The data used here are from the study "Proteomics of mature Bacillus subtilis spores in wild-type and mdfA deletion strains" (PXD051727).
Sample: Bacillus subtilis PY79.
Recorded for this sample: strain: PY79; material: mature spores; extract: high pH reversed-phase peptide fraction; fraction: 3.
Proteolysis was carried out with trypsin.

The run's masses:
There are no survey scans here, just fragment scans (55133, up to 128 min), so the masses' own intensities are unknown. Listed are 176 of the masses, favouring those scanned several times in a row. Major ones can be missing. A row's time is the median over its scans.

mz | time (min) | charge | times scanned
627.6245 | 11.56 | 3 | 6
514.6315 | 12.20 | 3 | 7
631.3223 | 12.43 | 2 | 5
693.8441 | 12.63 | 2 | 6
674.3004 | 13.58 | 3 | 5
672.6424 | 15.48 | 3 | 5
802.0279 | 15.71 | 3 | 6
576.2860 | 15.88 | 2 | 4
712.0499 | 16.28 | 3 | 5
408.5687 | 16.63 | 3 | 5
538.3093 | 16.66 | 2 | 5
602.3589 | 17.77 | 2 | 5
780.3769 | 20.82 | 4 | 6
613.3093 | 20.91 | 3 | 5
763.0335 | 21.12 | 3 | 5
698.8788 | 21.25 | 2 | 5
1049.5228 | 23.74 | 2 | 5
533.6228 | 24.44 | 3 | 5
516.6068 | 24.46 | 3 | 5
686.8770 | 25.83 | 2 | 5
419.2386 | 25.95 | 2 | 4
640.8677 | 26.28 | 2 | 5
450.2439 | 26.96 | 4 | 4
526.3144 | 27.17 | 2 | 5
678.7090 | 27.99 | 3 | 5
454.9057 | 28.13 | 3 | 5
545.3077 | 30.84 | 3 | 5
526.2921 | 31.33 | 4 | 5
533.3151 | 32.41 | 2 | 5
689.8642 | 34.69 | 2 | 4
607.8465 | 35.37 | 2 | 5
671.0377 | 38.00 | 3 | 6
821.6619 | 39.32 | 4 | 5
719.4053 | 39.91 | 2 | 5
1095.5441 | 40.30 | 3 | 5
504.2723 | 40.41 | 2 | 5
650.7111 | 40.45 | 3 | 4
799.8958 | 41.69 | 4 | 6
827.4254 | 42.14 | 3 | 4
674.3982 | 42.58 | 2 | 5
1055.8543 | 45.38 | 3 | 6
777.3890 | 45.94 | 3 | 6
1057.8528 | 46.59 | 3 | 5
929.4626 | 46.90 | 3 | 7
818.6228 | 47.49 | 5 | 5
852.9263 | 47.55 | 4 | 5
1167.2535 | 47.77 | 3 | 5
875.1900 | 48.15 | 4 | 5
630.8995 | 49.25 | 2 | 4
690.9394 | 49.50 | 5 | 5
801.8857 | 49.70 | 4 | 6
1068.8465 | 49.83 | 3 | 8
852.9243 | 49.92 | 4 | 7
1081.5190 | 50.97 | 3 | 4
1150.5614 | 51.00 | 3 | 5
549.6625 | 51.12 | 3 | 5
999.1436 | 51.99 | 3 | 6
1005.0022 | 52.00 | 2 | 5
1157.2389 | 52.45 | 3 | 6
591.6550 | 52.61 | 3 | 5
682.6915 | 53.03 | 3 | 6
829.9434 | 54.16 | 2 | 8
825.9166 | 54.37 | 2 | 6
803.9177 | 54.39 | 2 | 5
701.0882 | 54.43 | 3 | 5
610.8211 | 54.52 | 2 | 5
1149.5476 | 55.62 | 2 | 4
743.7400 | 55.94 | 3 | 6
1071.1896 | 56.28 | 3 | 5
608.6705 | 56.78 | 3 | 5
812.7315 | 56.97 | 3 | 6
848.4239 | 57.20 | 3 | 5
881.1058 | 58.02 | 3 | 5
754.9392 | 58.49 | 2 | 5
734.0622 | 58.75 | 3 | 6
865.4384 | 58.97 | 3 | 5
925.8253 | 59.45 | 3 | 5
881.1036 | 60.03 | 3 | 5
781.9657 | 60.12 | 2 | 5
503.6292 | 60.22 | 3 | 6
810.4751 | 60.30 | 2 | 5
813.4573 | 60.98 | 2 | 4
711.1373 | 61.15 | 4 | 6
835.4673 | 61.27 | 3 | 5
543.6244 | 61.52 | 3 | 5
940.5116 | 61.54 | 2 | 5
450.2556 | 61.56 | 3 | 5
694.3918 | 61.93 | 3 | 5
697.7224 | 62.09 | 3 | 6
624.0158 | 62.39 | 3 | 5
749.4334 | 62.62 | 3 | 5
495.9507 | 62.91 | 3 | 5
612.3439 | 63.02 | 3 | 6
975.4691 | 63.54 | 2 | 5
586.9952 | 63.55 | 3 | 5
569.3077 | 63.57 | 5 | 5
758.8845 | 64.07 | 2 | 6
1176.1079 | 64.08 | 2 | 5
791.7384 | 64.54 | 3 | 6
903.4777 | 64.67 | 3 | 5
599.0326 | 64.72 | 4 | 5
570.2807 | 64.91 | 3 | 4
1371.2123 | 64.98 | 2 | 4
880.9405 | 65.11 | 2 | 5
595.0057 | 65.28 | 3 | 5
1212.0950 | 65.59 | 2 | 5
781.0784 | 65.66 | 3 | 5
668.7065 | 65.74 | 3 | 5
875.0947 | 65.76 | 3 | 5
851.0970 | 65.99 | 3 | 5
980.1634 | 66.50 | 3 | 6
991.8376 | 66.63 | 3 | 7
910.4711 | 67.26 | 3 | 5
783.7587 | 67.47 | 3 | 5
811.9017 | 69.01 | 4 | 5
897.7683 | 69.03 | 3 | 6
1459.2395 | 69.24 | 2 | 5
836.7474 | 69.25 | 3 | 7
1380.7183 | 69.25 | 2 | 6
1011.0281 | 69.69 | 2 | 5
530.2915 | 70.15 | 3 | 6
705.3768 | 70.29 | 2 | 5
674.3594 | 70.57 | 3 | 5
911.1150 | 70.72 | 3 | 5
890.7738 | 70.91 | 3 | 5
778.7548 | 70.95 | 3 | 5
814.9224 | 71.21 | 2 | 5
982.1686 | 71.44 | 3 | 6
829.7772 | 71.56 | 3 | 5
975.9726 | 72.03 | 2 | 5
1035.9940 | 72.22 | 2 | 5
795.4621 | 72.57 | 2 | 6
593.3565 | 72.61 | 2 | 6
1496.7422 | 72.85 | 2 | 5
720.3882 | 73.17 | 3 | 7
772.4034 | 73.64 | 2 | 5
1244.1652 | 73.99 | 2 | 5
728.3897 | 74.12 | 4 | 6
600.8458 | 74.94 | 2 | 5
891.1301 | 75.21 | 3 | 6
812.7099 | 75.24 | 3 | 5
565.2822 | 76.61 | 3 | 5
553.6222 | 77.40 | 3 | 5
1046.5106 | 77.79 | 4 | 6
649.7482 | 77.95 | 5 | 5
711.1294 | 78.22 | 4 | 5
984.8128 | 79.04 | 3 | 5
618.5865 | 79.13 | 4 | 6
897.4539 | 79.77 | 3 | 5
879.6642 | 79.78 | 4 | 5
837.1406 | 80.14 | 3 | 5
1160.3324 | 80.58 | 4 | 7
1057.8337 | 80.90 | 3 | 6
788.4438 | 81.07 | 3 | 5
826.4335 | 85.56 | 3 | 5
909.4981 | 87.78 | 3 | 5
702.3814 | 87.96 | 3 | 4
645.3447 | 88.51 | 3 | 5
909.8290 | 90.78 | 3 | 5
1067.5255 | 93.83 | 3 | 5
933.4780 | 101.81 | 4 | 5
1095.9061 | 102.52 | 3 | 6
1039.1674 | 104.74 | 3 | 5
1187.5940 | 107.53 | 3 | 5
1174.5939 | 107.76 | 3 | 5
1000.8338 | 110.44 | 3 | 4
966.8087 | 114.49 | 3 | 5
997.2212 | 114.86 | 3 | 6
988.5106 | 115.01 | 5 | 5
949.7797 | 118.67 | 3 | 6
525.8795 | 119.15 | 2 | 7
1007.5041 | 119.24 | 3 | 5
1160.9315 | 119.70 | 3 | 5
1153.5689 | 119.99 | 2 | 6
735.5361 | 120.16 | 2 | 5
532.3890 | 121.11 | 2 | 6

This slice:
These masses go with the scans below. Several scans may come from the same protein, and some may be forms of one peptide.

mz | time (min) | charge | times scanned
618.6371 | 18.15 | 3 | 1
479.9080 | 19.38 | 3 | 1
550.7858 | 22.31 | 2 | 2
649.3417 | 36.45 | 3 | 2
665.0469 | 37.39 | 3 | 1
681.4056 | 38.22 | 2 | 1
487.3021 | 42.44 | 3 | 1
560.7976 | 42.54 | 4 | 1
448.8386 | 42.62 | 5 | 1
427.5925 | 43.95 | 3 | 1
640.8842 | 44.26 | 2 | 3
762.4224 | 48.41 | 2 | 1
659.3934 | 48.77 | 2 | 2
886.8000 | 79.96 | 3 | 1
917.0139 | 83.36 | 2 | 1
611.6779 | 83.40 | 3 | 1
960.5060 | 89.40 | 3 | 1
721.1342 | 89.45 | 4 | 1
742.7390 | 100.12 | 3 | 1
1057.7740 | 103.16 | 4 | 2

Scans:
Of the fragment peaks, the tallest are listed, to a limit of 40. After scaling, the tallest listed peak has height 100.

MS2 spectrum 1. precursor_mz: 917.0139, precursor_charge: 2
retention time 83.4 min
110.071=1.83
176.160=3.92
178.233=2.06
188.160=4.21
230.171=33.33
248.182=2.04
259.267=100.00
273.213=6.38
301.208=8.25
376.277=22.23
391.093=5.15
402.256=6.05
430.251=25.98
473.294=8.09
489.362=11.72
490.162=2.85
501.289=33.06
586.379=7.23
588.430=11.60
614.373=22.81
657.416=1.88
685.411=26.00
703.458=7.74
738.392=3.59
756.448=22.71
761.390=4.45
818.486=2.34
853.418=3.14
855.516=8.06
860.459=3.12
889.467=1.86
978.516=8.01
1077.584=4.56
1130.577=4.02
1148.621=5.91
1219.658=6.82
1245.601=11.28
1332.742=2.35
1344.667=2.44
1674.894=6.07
Marked peaks: y1 (376.277), y2 (489.362), y3 (588.430), y4 (703.458), y5 (818.486), y6 (978.516), y7 (1077.584), y8 (1148.621), y9 (1219.658), y10 (1332.742), b1 (301.208), b2 (430.251), b3 (501.289), b4 (614.373), b5 (685.411), b6 (756.448), b7 (855.516), b9 (1130.577), b10 (1245.601), b11 (1344.667), a1 (273.213), a2 (402.256), a3 (473.294), a4 (586.379), a5 (657.416), int. C[Carbamidomethyl]DD (391.093), int. VC[Carbamidomethyl]DD (490.162), whole tag (230.171)
Shortlist:
1. [TMT6plex]-AEAIAAVC[Carbamidomethyl]DDVLK[TMT6plex] (confidence 99%)
Protein: Fumarate hydratase class II (fumC, P07343)

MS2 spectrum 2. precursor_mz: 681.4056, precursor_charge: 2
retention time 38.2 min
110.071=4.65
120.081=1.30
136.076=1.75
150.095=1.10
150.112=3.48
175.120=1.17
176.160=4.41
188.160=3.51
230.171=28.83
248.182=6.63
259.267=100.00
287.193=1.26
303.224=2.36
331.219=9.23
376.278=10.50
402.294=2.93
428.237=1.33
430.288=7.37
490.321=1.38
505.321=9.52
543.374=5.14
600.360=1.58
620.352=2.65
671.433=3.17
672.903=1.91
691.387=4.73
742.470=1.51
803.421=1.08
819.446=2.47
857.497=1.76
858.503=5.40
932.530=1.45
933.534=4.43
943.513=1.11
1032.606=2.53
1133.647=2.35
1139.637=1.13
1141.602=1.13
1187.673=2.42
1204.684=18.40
Marked peaks: y1 (376.278), y2 (505.321), y3 (620.352), y4 (691.387), y5 (819.446), y6 (932.530), b1 (331.219), b2 (430.288), b3 (543.374), b4 (671.433), b5 (742.470), b6 (857.497), a1 (303.224), a2 (402.294), precursor-NH3²⁺ (672.903), whole tag (230.171)
Shortlist:
1. [TMT6plex]-TVLQADEK[TMT6plex] (confidence 99%)
Protein: Uncharacterized HTH-type transcriptional regulator YfiR (yfiR, O31560)

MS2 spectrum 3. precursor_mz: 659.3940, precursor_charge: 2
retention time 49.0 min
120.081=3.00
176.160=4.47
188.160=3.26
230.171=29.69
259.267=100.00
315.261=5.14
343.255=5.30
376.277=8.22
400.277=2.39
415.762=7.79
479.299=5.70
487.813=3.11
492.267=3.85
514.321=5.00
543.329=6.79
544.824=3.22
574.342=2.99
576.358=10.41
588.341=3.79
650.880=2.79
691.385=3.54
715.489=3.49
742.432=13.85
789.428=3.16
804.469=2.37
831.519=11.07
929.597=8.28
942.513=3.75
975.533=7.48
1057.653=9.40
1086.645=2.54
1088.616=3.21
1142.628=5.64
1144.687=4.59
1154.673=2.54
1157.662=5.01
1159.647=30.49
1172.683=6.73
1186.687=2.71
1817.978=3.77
Marked peaks: y1 (376.277), y3 (576.358), y4 (691.385), y5 (804.469), y7 (975.533), b1 (343.255), b2 (400.277), b3 (514.321), b5 (742.432), b7 (942.513), a1 (315.261), precursor-NH3²⁺ (650.880), whole tag (230.171)
Shortlist:
1. [TMT6plex]-LGNLDAEK[TMT6plex] (confidence 99%)
Protein: Fumarate hydratase class II (fumC, P07343)

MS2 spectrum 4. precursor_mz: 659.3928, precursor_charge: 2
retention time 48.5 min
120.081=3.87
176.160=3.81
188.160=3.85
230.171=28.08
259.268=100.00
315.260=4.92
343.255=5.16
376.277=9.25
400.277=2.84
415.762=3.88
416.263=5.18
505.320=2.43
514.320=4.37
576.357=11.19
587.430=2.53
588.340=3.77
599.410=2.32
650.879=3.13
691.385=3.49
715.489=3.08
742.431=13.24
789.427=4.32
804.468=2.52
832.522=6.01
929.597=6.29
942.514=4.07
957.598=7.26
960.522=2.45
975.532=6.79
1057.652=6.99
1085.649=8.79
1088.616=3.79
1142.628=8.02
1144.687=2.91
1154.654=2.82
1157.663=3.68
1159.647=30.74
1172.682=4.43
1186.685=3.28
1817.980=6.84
The same precursor as scan 3. The peaks in common include that scan's b3, b5, b7, y1, y3, y4, y5 and y7.
Marked peaks: y1 (376.277), y2 (505.320), y3 (576.357), y4 (691.385), y5 (804.468), y7 (975.532), b1 (343.255), b2 (400.277), b3 (514.320), b5 (742.431), b7 (942.514), a1 (315.260), precursor-NH3²⁺ (650.879), whole tag (230.171)
Shortlist:
1. [TMT6plex]-LGNLDAEK[TMT6plex] (confidence 99%)
Protein: Fumarate hydratase class II (fumC, P07343)

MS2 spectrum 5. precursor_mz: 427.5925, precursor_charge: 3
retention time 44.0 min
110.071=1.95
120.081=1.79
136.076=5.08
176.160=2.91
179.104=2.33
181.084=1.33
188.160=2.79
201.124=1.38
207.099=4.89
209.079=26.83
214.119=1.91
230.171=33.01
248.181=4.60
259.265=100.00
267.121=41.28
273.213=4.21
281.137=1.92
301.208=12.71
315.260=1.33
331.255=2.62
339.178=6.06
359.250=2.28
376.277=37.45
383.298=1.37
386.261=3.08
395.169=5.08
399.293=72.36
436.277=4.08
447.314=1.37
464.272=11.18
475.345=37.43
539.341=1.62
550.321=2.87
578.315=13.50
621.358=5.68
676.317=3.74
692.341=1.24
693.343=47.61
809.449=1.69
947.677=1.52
Marked peaks: y1 (376.277), y2 (475.345), b1 (301.208), b2 (464.272), b3 (578.315), b4 (693.343), y1-NH3 (359.250), b4-NH3 (676.317), a1 (273.213), a2 (436.277), a3 (550.321), immonium Y (136.076), whole tag (230.171)
Shortlist:
1. [TMT6plex]-AYNDIVK[TMT6plex] (confidence 99%)
Protein: Fumarate hydratase class II (fumC, P07343)

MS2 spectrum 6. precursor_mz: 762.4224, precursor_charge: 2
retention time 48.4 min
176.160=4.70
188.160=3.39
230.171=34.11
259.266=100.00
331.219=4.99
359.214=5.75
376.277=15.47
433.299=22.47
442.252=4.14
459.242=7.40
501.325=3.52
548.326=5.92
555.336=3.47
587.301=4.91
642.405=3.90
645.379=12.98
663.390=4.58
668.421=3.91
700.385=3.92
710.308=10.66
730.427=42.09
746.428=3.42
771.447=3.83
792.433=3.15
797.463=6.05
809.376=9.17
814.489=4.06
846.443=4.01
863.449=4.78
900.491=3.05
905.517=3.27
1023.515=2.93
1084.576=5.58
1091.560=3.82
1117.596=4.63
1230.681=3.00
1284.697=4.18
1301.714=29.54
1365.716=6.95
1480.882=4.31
Marked peaks: y1 (376.277), y4 (663.390), y5 (792.433), y6 (905.517), b1 (359.214), y4-H2O (645.379), b2-CH4SO (442.252), b3-CH4SO (555.336), b4-CH4SO (668.421), b5-CH4SO (797.463), b8-CH4SO (1084.576), a1 (331.219), precursor-CH4SO²⁺ (730.427), whole tag (230.171)
Shortlist:
1. [TMT6plex]-EM[Oxidation]ILEATDK[TMT6plex] (confidence 90%)
Protein: Fumarate hydratase class II (fumC, P07343)
Another precursor seems to contribute: [TMT6plex]-EM[Oxidation]GM[Oxidation]VITAC[Carbamidomethyl]ANVTPDGK[TMT6plex], 3+, precursor 762.05. Ions: y2 (433.299), y3 (548.326), b4 (710.308), y5 (746.428), b5 (809.376), b7 (1023.515)

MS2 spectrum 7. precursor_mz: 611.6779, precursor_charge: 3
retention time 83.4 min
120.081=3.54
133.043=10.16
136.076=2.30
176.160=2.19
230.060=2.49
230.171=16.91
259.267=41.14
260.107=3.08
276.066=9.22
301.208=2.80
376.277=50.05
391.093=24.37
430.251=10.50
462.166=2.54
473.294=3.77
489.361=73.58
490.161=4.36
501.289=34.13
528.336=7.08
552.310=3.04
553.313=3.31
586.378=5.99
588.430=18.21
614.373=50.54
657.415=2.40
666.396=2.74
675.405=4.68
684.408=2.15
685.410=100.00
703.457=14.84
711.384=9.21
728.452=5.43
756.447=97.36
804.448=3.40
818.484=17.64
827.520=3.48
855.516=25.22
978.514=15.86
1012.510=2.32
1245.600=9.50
The same neutral mass as scan 1, at another charge and at about the same time. The peaks in common include scan 1's b7, b10, y1, y2, y3, y4, y5 and y6.
Marked peaks: y1 (376.277), y2 (489.361), y3 (588.430), y4 (703.457), y5 (818.484), y6 (978.514), b1 (301.208), b2 (430.251), b3 (501.289), b4 (614.373), b5 (685.410), b6 (756.447), b7 (855.516), b10 (1245.600), a3 (473.294), a4 (586.378), a5 (657.415), a6 (728.452), a7 (827.520), int. VC[Carbamidomethyl] (260.107), int. C[Carbamidomethyl]D (276.066), int. C[Carbamidomethyl]DD (391.093), int. VC[Carbamidomethyl]DD (490.161), immonium C(cam) (133.043), whole tag (230.171)
Shortlist:
1. [TMT6plex]-AEAIAAVC[Carbamidomethyl]DDVLK[TMT6plex] (confidence 99%)
Protein: Fumarate hydratase class II (fumC, P07343)

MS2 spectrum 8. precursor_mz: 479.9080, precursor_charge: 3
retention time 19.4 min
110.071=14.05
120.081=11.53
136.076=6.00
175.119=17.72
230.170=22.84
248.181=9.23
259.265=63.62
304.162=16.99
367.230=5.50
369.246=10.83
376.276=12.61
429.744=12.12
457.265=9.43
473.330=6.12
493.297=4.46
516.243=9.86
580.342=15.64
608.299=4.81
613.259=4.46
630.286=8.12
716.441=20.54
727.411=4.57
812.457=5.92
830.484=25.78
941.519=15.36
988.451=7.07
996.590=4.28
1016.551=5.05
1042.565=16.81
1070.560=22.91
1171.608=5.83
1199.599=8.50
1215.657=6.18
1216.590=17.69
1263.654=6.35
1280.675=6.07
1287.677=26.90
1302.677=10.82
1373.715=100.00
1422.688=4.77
Marked peaks: y1 (175.119), y2 (304.162), b5²⁺ (429.744), y4-CH4SO (516.243), y5-CH4SO (630.286), y8-CH4SO (988.451), b3-NH3 (580.342), b4-NH3 (727.411), b6-CH4SO (941.519), b7-CH4SO (1070.560), b8-CH4SO (1199.599), immonium F (120.081), whole tag (230.170)
Shortlist:
1. [TMT6plex]-RPNFNM[Oxidation]EER (confidence 90%)
Protein: Fructose-1,6-bisphosphatase class 3 (fbp, Q45597)

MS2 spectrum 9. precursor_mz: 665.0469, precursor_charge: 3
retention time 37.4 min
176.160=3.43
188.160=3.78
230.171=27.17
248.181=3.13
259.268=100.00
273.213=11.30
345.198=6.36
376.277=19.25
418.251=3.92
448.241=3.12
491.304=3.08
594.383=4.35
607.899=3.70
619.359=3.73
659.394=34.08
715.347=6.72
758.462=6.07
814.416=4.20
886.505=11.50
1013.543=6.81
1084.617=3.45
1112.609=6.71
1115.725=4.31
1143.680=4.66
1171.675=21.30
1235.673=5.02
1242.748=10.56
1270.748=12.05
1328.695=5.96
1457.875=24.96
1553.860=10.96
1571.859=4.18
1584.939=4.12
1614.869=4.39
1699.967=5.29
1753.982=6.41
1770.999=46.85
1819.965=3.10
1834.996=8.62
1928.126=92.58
Marked peaks: y1 (376.277), y2 (491.304), y4 (659.394), y5 (758.462), y6 (1115.725), y7²⁺ (607.899), b1 (345.198), b7 (1235.673), y11-CH4SO (1584.939), b5-CH4SO (715.347), b6-CH4SO (814.416), b7-CH4SO (1171.675), b8-CH4SO (1270.748), b11-CH4SO (1553.860), a2 (418.251), whole tag (230.171)
Shortlist:
1. [TMT6plex]-DTM[Oxidation]GEVK[TMT6plex]VPADK[TMT6plex] (confidence 99%)
Protein: Fumarate hydratase class II (fumC, P07343)

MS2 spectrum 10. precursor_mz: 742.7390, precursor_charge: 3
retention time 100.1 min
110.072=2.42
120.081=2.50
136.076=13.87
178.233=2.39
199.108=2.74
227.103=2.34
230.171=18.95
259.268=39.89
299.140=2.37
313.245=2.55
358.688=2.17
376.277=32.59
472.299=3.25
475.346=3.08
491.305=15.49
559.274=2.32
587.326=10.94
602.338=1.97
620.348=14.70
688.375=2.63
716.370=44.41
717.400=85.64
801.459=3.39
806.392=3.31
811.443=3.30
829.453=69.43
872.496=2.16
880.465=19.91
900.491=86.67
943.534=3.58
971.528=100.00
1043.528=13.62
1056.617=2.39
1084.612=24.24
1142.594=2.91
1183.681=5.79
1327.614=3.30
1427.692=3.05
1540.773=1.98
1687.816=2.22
Marked peaks: y1 (376.277), y2 (491.305), y3 (620.348), y4 (717.400), y5 (880.465), y6 (1043.528), y7 (1142.594), b2 (472.299), b3 (587.326), b4 (716.370), b5 (829.453), b6 (900.491), b7 (971.528), b8 (1084.612), b9 (1183.681), y3-H2O (602.338), b5-H2O (811.443), a4 (688.375), a5 (801.459), a6 (872.496), a7 (943.534), a8 (1056.617), int. PE-CO (199.108), int. PE (227.103), immonium Y (136.076), whole tag (230.171)
Shortlist:
1. [TMT6plex]-EIDELAALVYYPEDK[TMT6plex] (confidence 99%)
Protein: Fructose-1,6-bisphosphatase class 3 (fbp, Q45597)

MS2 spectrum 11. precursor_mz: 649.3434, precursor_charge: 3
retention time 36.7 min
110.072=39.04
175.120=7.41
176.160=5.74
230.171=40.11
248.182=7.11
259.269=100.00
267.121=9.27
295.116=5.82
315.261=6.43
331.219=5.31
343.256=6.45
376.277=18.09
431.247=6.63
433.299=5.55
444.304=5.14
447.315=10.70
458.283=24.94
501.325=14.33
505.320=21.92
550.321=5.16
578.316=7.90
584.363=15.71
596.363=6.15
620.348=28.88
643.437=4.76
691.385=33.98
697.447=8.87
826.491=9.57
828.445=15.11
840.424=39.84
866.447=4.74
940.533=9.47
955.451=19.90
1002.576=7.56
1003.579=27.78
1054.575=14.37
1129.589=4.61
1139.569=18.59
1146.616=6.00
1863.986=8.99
Marked peaks: y1 (376.277), y2 (505.320), y3 (620.348), y4 (691.385), y5 (828.445), b1 (331.219), b2 (444.304), b3 (501.325), b4-CH4SO (584.363), b5-CH4SO (697.447), b6-CH4SO (826.491), b7-CH4SO (940.533), b8-CH4SO (1054.575), immonium H (110.072), whole tag (230.171)
Shortlist:
1. [TMT6plex]-TLGM[Oxidation]IENNHADEK[TMT6plex] (confidence 90%)
Protein: Probable inactive metalloprotease YmfF (ymfF, O31764)

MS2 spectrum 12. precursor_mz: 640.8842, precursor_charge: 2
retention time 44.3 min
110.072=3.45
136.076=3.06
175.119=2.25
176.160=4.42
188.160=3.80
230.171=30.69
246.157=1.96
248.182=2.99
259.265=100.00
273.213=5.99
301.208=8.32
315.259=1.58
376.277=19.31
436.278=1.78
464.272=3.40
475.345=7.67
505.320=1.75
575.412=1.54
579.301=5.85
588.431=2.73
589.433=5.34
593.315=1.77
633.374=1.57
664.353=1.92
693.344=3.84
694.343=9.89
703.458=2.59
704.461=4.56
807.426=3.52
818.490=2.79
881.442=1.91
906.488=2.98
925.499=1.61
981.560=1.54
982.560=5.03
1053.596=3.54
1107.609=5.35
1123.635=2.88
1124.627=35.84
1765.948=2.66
The same neutral mass as scan 5, at another charge and at about the same time. The peaks in common include that scan's b1, b2, b4, y1 and y2.
Marked peaks: y1 (376.277), y2 (475.345), y3 (588.431), y4 (703.458), b1 (301.208), b2 (464.272), b4 (693.344), a1 (273.213), a2 (436.278), immonium Y (136.076), whole tag (230.171)
Shortlist:
1. [TMT6plex]-AYNDIVK[TMT6plex] (confidence 99%)
Protein: Fumarate hydratase class II (fumC, P07343)

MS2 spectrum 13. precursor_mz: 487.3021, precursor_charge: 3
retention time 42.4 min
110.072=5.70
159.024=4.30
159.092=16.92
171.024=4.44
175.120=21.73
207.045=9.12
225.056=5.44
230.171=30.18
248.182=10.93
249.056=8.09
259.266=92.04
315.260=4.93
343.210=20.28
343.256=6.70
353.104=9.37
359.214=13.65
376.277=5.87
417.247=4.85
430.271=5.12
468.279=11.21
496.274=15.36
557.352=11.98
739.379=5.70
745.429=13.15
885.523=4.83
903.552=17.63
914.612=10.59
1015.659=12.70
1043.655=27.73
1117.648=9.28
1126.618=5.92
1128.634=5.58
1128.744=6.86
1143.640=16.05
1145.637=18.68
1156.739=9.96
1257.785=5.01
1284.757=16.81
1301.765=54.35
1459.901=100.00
Marked peaks: y1 (175.120), y3 (417.247), y5 (903.552), y7 (1117.648), b1 (343.256), b3 (557.352), b4 (914.612), b5 (1043.655), b6 (1156.739), a1 (315.260), a5 (1015.659), a6 (1128.744), precursor (1459.901), whole tag (230.171)
Shortlist:
1. [TMT6plex]-LVDK[TMT6plex]ELER (confidence 99%)
Protein: Fructose-1,6-bisphosphatase class 3 (fbp, Q45597)

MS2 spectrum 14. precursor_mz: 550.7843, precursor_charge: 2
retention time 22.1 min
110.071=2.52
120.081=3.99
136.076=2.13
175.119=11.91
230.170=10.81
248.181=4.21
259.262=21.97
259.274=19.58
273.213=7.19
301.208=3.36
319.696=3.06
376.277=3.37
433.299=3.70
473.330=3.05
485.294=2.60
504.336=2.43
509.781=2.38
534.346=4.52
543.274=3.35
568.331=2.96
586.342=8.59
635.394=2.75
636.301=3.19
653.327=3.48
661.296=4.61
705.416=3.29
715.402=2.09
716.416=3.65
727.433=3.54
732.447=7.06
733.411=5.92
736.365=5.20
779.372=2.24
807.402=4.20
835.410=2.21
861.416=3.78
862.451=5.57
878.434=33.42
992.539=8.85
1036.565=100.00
Marked peaks: y1 (175.119), y5 (653.327), b1 (301.208), y5-NH3 (636.301), y6-CH4SO (736.365), b3-CH4SO (485.294), b4-CH4SO (586.342), b5-CH4SO (733.411), b6-CH4SO (862.451), a1 (273.213), immonium F (120.081), whole tag (230.170)
Shortlist:
1. [TMT6plex]-AM[Oxidation]TTFER (confidence 90%)
Protein: Fructose-1,6-bisphosphatase class 3 (fbp, Q45597)

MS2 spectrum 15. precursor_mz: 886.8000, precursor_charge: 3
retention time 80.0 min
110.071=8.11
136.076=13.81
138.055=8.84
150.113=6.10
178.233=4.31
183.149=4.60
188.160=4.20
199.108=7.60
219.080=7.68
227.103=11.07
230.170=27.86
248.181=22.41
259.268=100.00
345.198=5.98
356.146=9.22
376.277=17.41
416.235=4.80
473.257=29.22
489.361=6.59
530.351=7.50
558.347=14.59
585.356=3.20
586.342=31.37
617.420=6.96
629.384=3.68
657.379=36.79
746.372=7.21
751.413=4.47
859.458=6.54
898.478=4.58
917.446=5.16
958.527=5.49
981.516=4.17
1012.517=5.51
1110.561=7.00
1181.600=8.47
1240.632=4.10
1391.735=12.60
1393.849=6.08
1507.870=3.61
Marked peaks: y1 (376.277), y3 (530.351), b5 (746.372), b6 (859.458), b7 (958.527), whole tag (230.170)
Shortlist:
1. [TMT6plex]-C[Carbamidomethyl]GIGEIVIPENEPGSSIM[Oxidation]PGK[TMT6plex] (confidence 90%)
Protein: Fumarate hydratase class II (fumC, P07343)

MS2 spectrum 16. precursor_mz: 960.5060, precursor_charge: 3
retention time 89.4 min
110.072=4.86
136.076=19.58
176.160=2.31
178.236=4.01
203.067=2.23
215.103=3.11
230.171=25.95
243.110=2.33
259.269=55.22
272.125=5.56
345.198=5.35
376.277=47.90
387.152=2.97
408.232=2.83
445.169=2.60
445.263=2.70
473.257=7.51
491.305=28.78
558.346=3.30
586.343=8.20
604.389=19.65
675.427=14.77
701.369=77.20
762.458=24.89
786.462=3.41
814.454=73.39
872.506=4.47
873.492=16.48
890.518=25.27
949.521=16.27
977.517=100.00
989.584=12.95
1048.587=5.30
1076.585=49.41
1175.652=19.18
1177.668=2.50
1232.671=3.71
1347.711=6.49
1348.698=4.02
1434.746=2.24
Marked peaks: y1 (376.277), y2 (491.305), y3 (604.389), y4 (675.427), y5 (762.458), y6 (890.518), y7 (989.584), b1 (345.198), b2 (473.257), b3 (586.343), b4 (701.369), b5 (814.454), b6 (977.517), b7 (1076.585), b8 (1175.652), b9 (1232.671), b10 (1347.711), y6-H2O (872.506), y6-NH3 (873.492), a2 (445.263), a3 (558.346), a5 (786.462), a6 (949.521), a7 (1048.587), int. DS (203.067), int. DV (215.103), int. NQ (243.110), int. VGD (272.125), int. GDVD (387.152), int. DSNQ (445.169), immonium Y (136.076), whole tag (230.171)
Shortlist:
1. [TMT6plex]-DQLDLYVVGDVDSNQVQSAIDK[TMT6plex] (confidence 99%)
Protein: Probable inactive metalloprotease YmfF (ymfF, O31764)

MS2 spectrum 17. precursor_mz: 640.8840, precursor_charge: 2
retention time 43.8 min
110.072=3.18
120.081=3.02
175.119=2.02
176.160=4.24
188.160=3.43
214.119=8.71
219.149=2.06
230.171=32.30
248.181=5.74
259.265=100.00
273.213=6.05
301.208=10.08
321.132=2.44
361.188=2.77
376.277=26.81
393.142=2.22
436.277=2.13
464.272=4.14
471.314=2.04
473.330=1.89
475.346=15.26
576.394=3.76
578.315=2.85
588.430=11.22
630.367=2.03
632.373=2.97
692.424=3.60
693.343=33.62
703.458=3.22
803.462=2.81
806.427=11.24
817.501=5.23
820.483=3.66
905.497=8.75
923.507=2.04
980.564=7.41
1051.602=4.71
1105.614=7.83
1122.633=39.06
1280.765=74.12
The same precursor as scan 12. Recurring here: scan 12's b1, b2, b4, y1, y2, y3 and y4.
Marked peaks: y1 (376.277), y2 (475.346), y3 (588.430), y4 (703.458), y5 (817.501), y6 (980.564), b1 (301.208), b2 (464.272), b3 (578.315), b4 (693.343), b5 (806.427), b6 (905.497), a1 (273.213), a2 (436.277), precursor-NH3²⁺ (632.373), precursor (1280.765), int. YND (393.142), whole tag (230.171)
Shortlist:
1. [TMT6plex]-AYNDIVK[TMT6plex] (confidence 99%)
Protein: Fumarate hydratase class II (fumC, P07343)

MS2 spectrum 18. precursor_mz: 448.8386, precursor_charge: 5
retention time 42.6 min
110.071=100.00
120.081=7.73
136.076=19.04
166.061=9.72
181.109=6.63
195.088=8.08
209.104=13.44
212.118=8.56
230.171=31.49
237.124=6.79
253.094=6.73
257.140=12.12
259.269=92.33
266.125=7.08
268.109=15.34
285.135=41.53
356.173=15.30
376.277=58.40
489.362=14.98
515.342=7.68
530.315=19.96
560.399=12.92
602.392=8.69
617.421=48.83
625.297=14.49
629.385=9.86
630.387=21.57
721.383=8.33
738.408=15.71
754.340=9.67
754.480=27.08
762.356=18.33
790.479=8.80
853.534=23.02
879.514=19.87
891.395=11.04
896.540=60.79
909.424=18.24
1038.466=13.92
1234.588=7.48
Marked peaks: y1 (376.277), y2 (489.362), y3 (560.399), y4 (617.421), y5 (754.480), b2 (285.135), b3 (356.173), b8 (909.424), b9 (1038.466), b11-H2O (1234.588), a2 (257.140), int. HA-CO (181.109), int. HG (195.088), int. HA (209.104), int. HD (253.094), int. AHG (266.125), immonium H (110.071), immonium F (120.081), immonium Y (136.076), whole tag (230.171)
Shortlist:
1. FHALTSHDEITYAHGALK[TMT6plex] (confidence 99%)
Protein: Fumarate hydratase class II (fumC, P07343)

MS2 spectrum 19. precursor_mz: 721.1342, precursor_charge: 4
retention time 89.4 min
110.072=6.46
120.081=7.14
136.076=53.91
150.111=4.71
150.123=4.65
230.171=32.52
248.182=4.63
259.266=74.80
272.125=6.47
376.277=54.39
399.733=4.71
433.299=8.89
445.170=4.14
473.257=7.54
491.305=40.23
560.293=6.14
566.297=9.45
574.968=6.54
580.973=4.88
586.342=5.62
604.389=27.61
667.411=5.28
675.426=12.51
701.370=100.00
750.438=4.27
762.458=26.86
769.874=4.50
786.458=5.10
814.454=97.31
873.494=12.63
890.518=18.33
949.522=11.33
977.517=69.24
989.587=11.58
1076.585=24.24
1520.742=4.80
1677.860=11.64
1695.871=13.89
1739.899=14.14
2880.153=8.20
Marked peaks: y1 (376.277), y2 (491.305), y3 (604.389), y4 (675.426), y5 (762.458), y6 (890.518), y7 (989.587), b2 (473.257), b3 (586.342), b4 (701.370), b5 (814.454), b6 (977.517), b7 (1076.585), y6-NH3 (873.494), a5 (786.458), a6 (949.522), int. VGD (272.125), int. DSNQ (445.170), immonium Y (136.076), whole tag (230.171)
Shortlist:
1. [TMT6plex]-DQLDLYVVGDVDSNQVQSAIDK[TMT6plex] selected as M+2 (confidence 95%)
Protein: Probable inactive metalloprotease YmfF (ymfF, O31764)

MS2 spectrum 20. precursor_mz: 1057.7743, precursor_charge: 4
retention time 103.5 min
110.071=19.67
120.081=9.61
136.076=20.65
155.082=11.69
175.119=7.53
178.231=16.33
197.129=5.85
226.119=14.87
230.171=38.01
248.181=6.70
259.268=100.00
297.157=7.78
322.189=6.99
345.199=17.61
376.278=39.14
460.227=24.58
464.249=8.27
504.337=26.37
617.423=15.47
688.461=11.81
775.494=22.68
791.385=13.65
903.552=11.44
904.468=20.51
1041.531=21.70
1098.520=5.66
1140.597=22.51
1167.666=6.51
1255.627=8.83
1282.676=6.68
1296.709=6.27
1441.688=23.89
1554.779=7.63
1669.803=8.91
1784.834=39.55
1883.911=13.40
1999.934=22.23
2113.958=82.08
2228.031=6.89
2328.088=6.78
Marked peaks: y1 (376.278), y2 (504.337), y3 (617.423), y4 (688.461), y5 (775.494), y6 (903.552), y8 (1167.666), y9 (1296.709), b1 (345.199), b2 (460.227), b5 (791.385), b6 (904.468), b7 (1041.531), b8 (1140.597), b9 (1255.627), b11 (1441.688), b12 (1554.779), b13 (1669.803), b14 (1784.834), b15 (1883.911), b17 (2113.958), b19 (2328.088), int. ALH (322.189), immonium H (110.071), immonium Y (136.076), whole tag (230.171)
Shortlist:
1. [TMT6plex]-N[Deamidated]DPYALHVN[Deamidated]GEIDDVDDITAEQLYETYQSAIQK[TMT6plex] (confidence 99%)
Protein: Probable inactive metalloprotease YmfF (ymfF, O31764)

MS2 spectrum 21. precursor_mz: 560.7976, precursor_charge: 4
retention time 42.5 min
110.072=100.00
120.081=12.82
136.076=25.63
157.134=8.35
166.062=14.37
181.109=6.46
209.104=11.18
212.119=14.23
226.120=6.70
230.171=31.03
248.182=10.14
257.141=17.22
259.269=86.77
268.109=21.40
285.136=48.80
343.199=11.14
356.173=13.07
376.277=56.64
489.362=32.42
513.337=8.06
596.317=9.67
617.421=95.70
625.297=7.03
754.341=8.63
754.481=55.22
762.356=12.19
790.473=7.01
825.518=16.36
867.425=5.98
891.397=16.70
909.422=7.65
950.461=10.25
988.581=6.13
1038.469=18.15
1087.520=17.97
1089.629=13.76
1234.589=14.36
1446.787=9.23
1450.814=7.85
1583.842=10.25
The same neutral mass as scan 18, in a different charge state and at about the same time. Shared peaks include scan 18's b2, b3, b8, b9, y1, y2, y4 and y5.
Marked peaks: y1 (376.277), y2 (489.362), y4 (617.421), y5 (754.481), y6 (825.518), y7 (988.581), y8 (1089.629), y11 (1446.787), y12 (1583.842), b2 (285.136), b3 (356.173), b8 (909.422), b9 (1038.469), b11-H2O (1234.589), a2 (257.141), int. HA-CO (181.109), int. HA (209.104), immonium H (110.072), immonium F (120.081), immonium Y (136.076), whole tag (230.171)
Shortlist:
1. FHALTSHDEITYAHGALK[TMT6plex] (confidence 99%)
Protein: Fumarate hydratase class II (fumC, P07343)

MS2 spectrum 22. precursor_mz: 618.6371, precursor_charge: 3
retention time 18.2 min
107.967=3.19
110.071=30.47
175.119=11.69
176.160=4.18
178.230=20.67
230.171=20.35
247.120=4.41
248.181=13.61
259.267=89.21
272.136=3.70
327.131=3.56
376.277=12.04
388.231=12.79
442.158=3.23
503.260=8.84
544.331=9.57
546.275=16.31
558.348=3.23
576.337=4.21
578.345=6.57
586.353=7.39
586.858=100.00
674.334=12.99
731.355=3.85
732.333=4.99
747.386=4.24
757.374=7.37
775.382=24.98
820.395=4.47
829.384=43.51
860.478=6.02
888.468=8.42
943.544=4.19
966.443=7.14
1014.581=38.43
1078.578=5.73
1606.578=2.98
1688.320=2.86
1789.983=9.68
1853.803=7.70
Marked peaks: y1 (175.119), y3 (388.231), y4 (503.260), y6 (732.333), y7 (829.384), y8 (966.443), b3 (546.275), b4 (674.334), b5 (775.382), b6 (888.468), y2-NH3 (272.136), b5-H2O (757.374), a5 (747.386), a6 (860.478), int. PND (327.131), int. PNDD (442.158), immonium H (110.071), whole tag (230.171)
Shortlist:
1. [TMT6plex]-NSDQTIHPNDDVNR (confidence 99%)
Protein: Fumarate hydratase class II (fumC, P07343)

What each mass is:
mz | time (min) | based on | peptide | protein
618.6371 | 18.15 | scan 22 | [TMT6plex]-NSDQTIHPNDDVNR | fumC
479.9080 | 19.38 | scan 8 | [TMT6plex]-RPNFNM[Oxidation]EER | fbp
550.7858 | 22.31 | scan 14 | [TMT6plex]-AM[Oxidation]TTFER | fbp
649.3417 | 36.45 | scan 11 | [TMT6plex]-TLGM[Oxidation]IENNHADEK[TMT6plex] | ymfF
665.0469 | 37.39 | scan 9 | [TMT6plex]-DTM[Oxidation]GEVK[TMT6plex]VPADK[TMT6plex] | fumC
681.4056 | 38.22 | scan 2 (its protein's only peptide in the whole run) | [TMT6plex]-TVLQADEK[TMT6plex] | yfiR (rests on one peptide)
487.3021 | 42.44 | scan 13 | [TMT6plex]-LVDK[TMT6plex]ELER | fbp
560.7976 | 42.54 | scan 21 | FHALTSHDEITYAHGALK[TMT6plex] | fumC
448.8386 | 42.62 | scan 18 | FHALTSHDEITYAHGALK[TMT6plex] | fumC
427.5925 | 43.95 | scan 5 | [TMT6plex]-AYNDIVK[TMT6plex] | fumC
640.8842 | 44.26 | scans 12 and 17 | [TMT6plex]-AYNDIVK[TMT6plex] | fumC
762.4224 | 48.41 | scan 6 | [TMT6plex]-EM[Oxidation]ILEATDK[TMT6plex] | fumC
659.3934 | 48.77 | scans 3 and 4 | [TMT6plex]-LGNLDAEK[TMT6plex] | fumC
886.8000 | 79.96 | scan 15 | [TMT6plex]-C[Carbamidomethyl]GIGEIVIPENEPGSSIM[Oxidation]PGK[TMT6plex] | fumC
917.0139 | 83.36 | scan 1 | [TMT6plex]-AEAIAAVC[Carbamidomethyl]DDVLK[TMT6plex] | fumC
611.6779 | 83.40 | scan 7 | [TMT6plex]-AEAIAAVC[Carbamidomethyl]DDVLK[TMT6plex] | fumC
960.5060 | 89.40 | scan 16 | [TMT6plex]-DQLDLYVVGDVDSNQVQSAIDK[TMT6plex] | ymfF
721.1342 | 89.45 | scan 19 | [TMT6plex]-DQLDLYVVGDVDSNQVQSAIDK[TMT6plex] selected as M+2 | ymfF
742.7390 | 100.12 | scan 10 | [TMT6plex]-EIDELAALVYYPEDK[TMT6plex] | fbp
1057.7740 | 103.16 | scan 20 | [TMT6plex]-N[Deamidated]DPYALHVN[Deamidated]GEIDDVDDITAEQLYETYQSAIQK[TMT6plex] | ymfF

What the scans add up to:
- Scans 1, 3, 4, 5, 6, 7, 9, 12, 15, 17, 18, 21 and 22: 8 peptides of Fumarate hydratase class II (fumC, P07343). These scans cover residues 8-19, 61-81, 121-134, 175-181, 211-219, 263-280 and 302-322 of its 462 residues.
- Scans 8, 10, 13 and 14: 4 peptides of Fructose-1,6-bisphosphatase class 3 (fbp, Q45597). These scans cover residues 77-91, 320-328, 479-485 and 605-612 of its 641 residues.
- Scans 11, 16, 19 and 20: 3 peptides of Probable inactive metalloprotease YmfF (ymfF, O31764). These scans cover residues 168-222 and 230-242 of its 426 residues.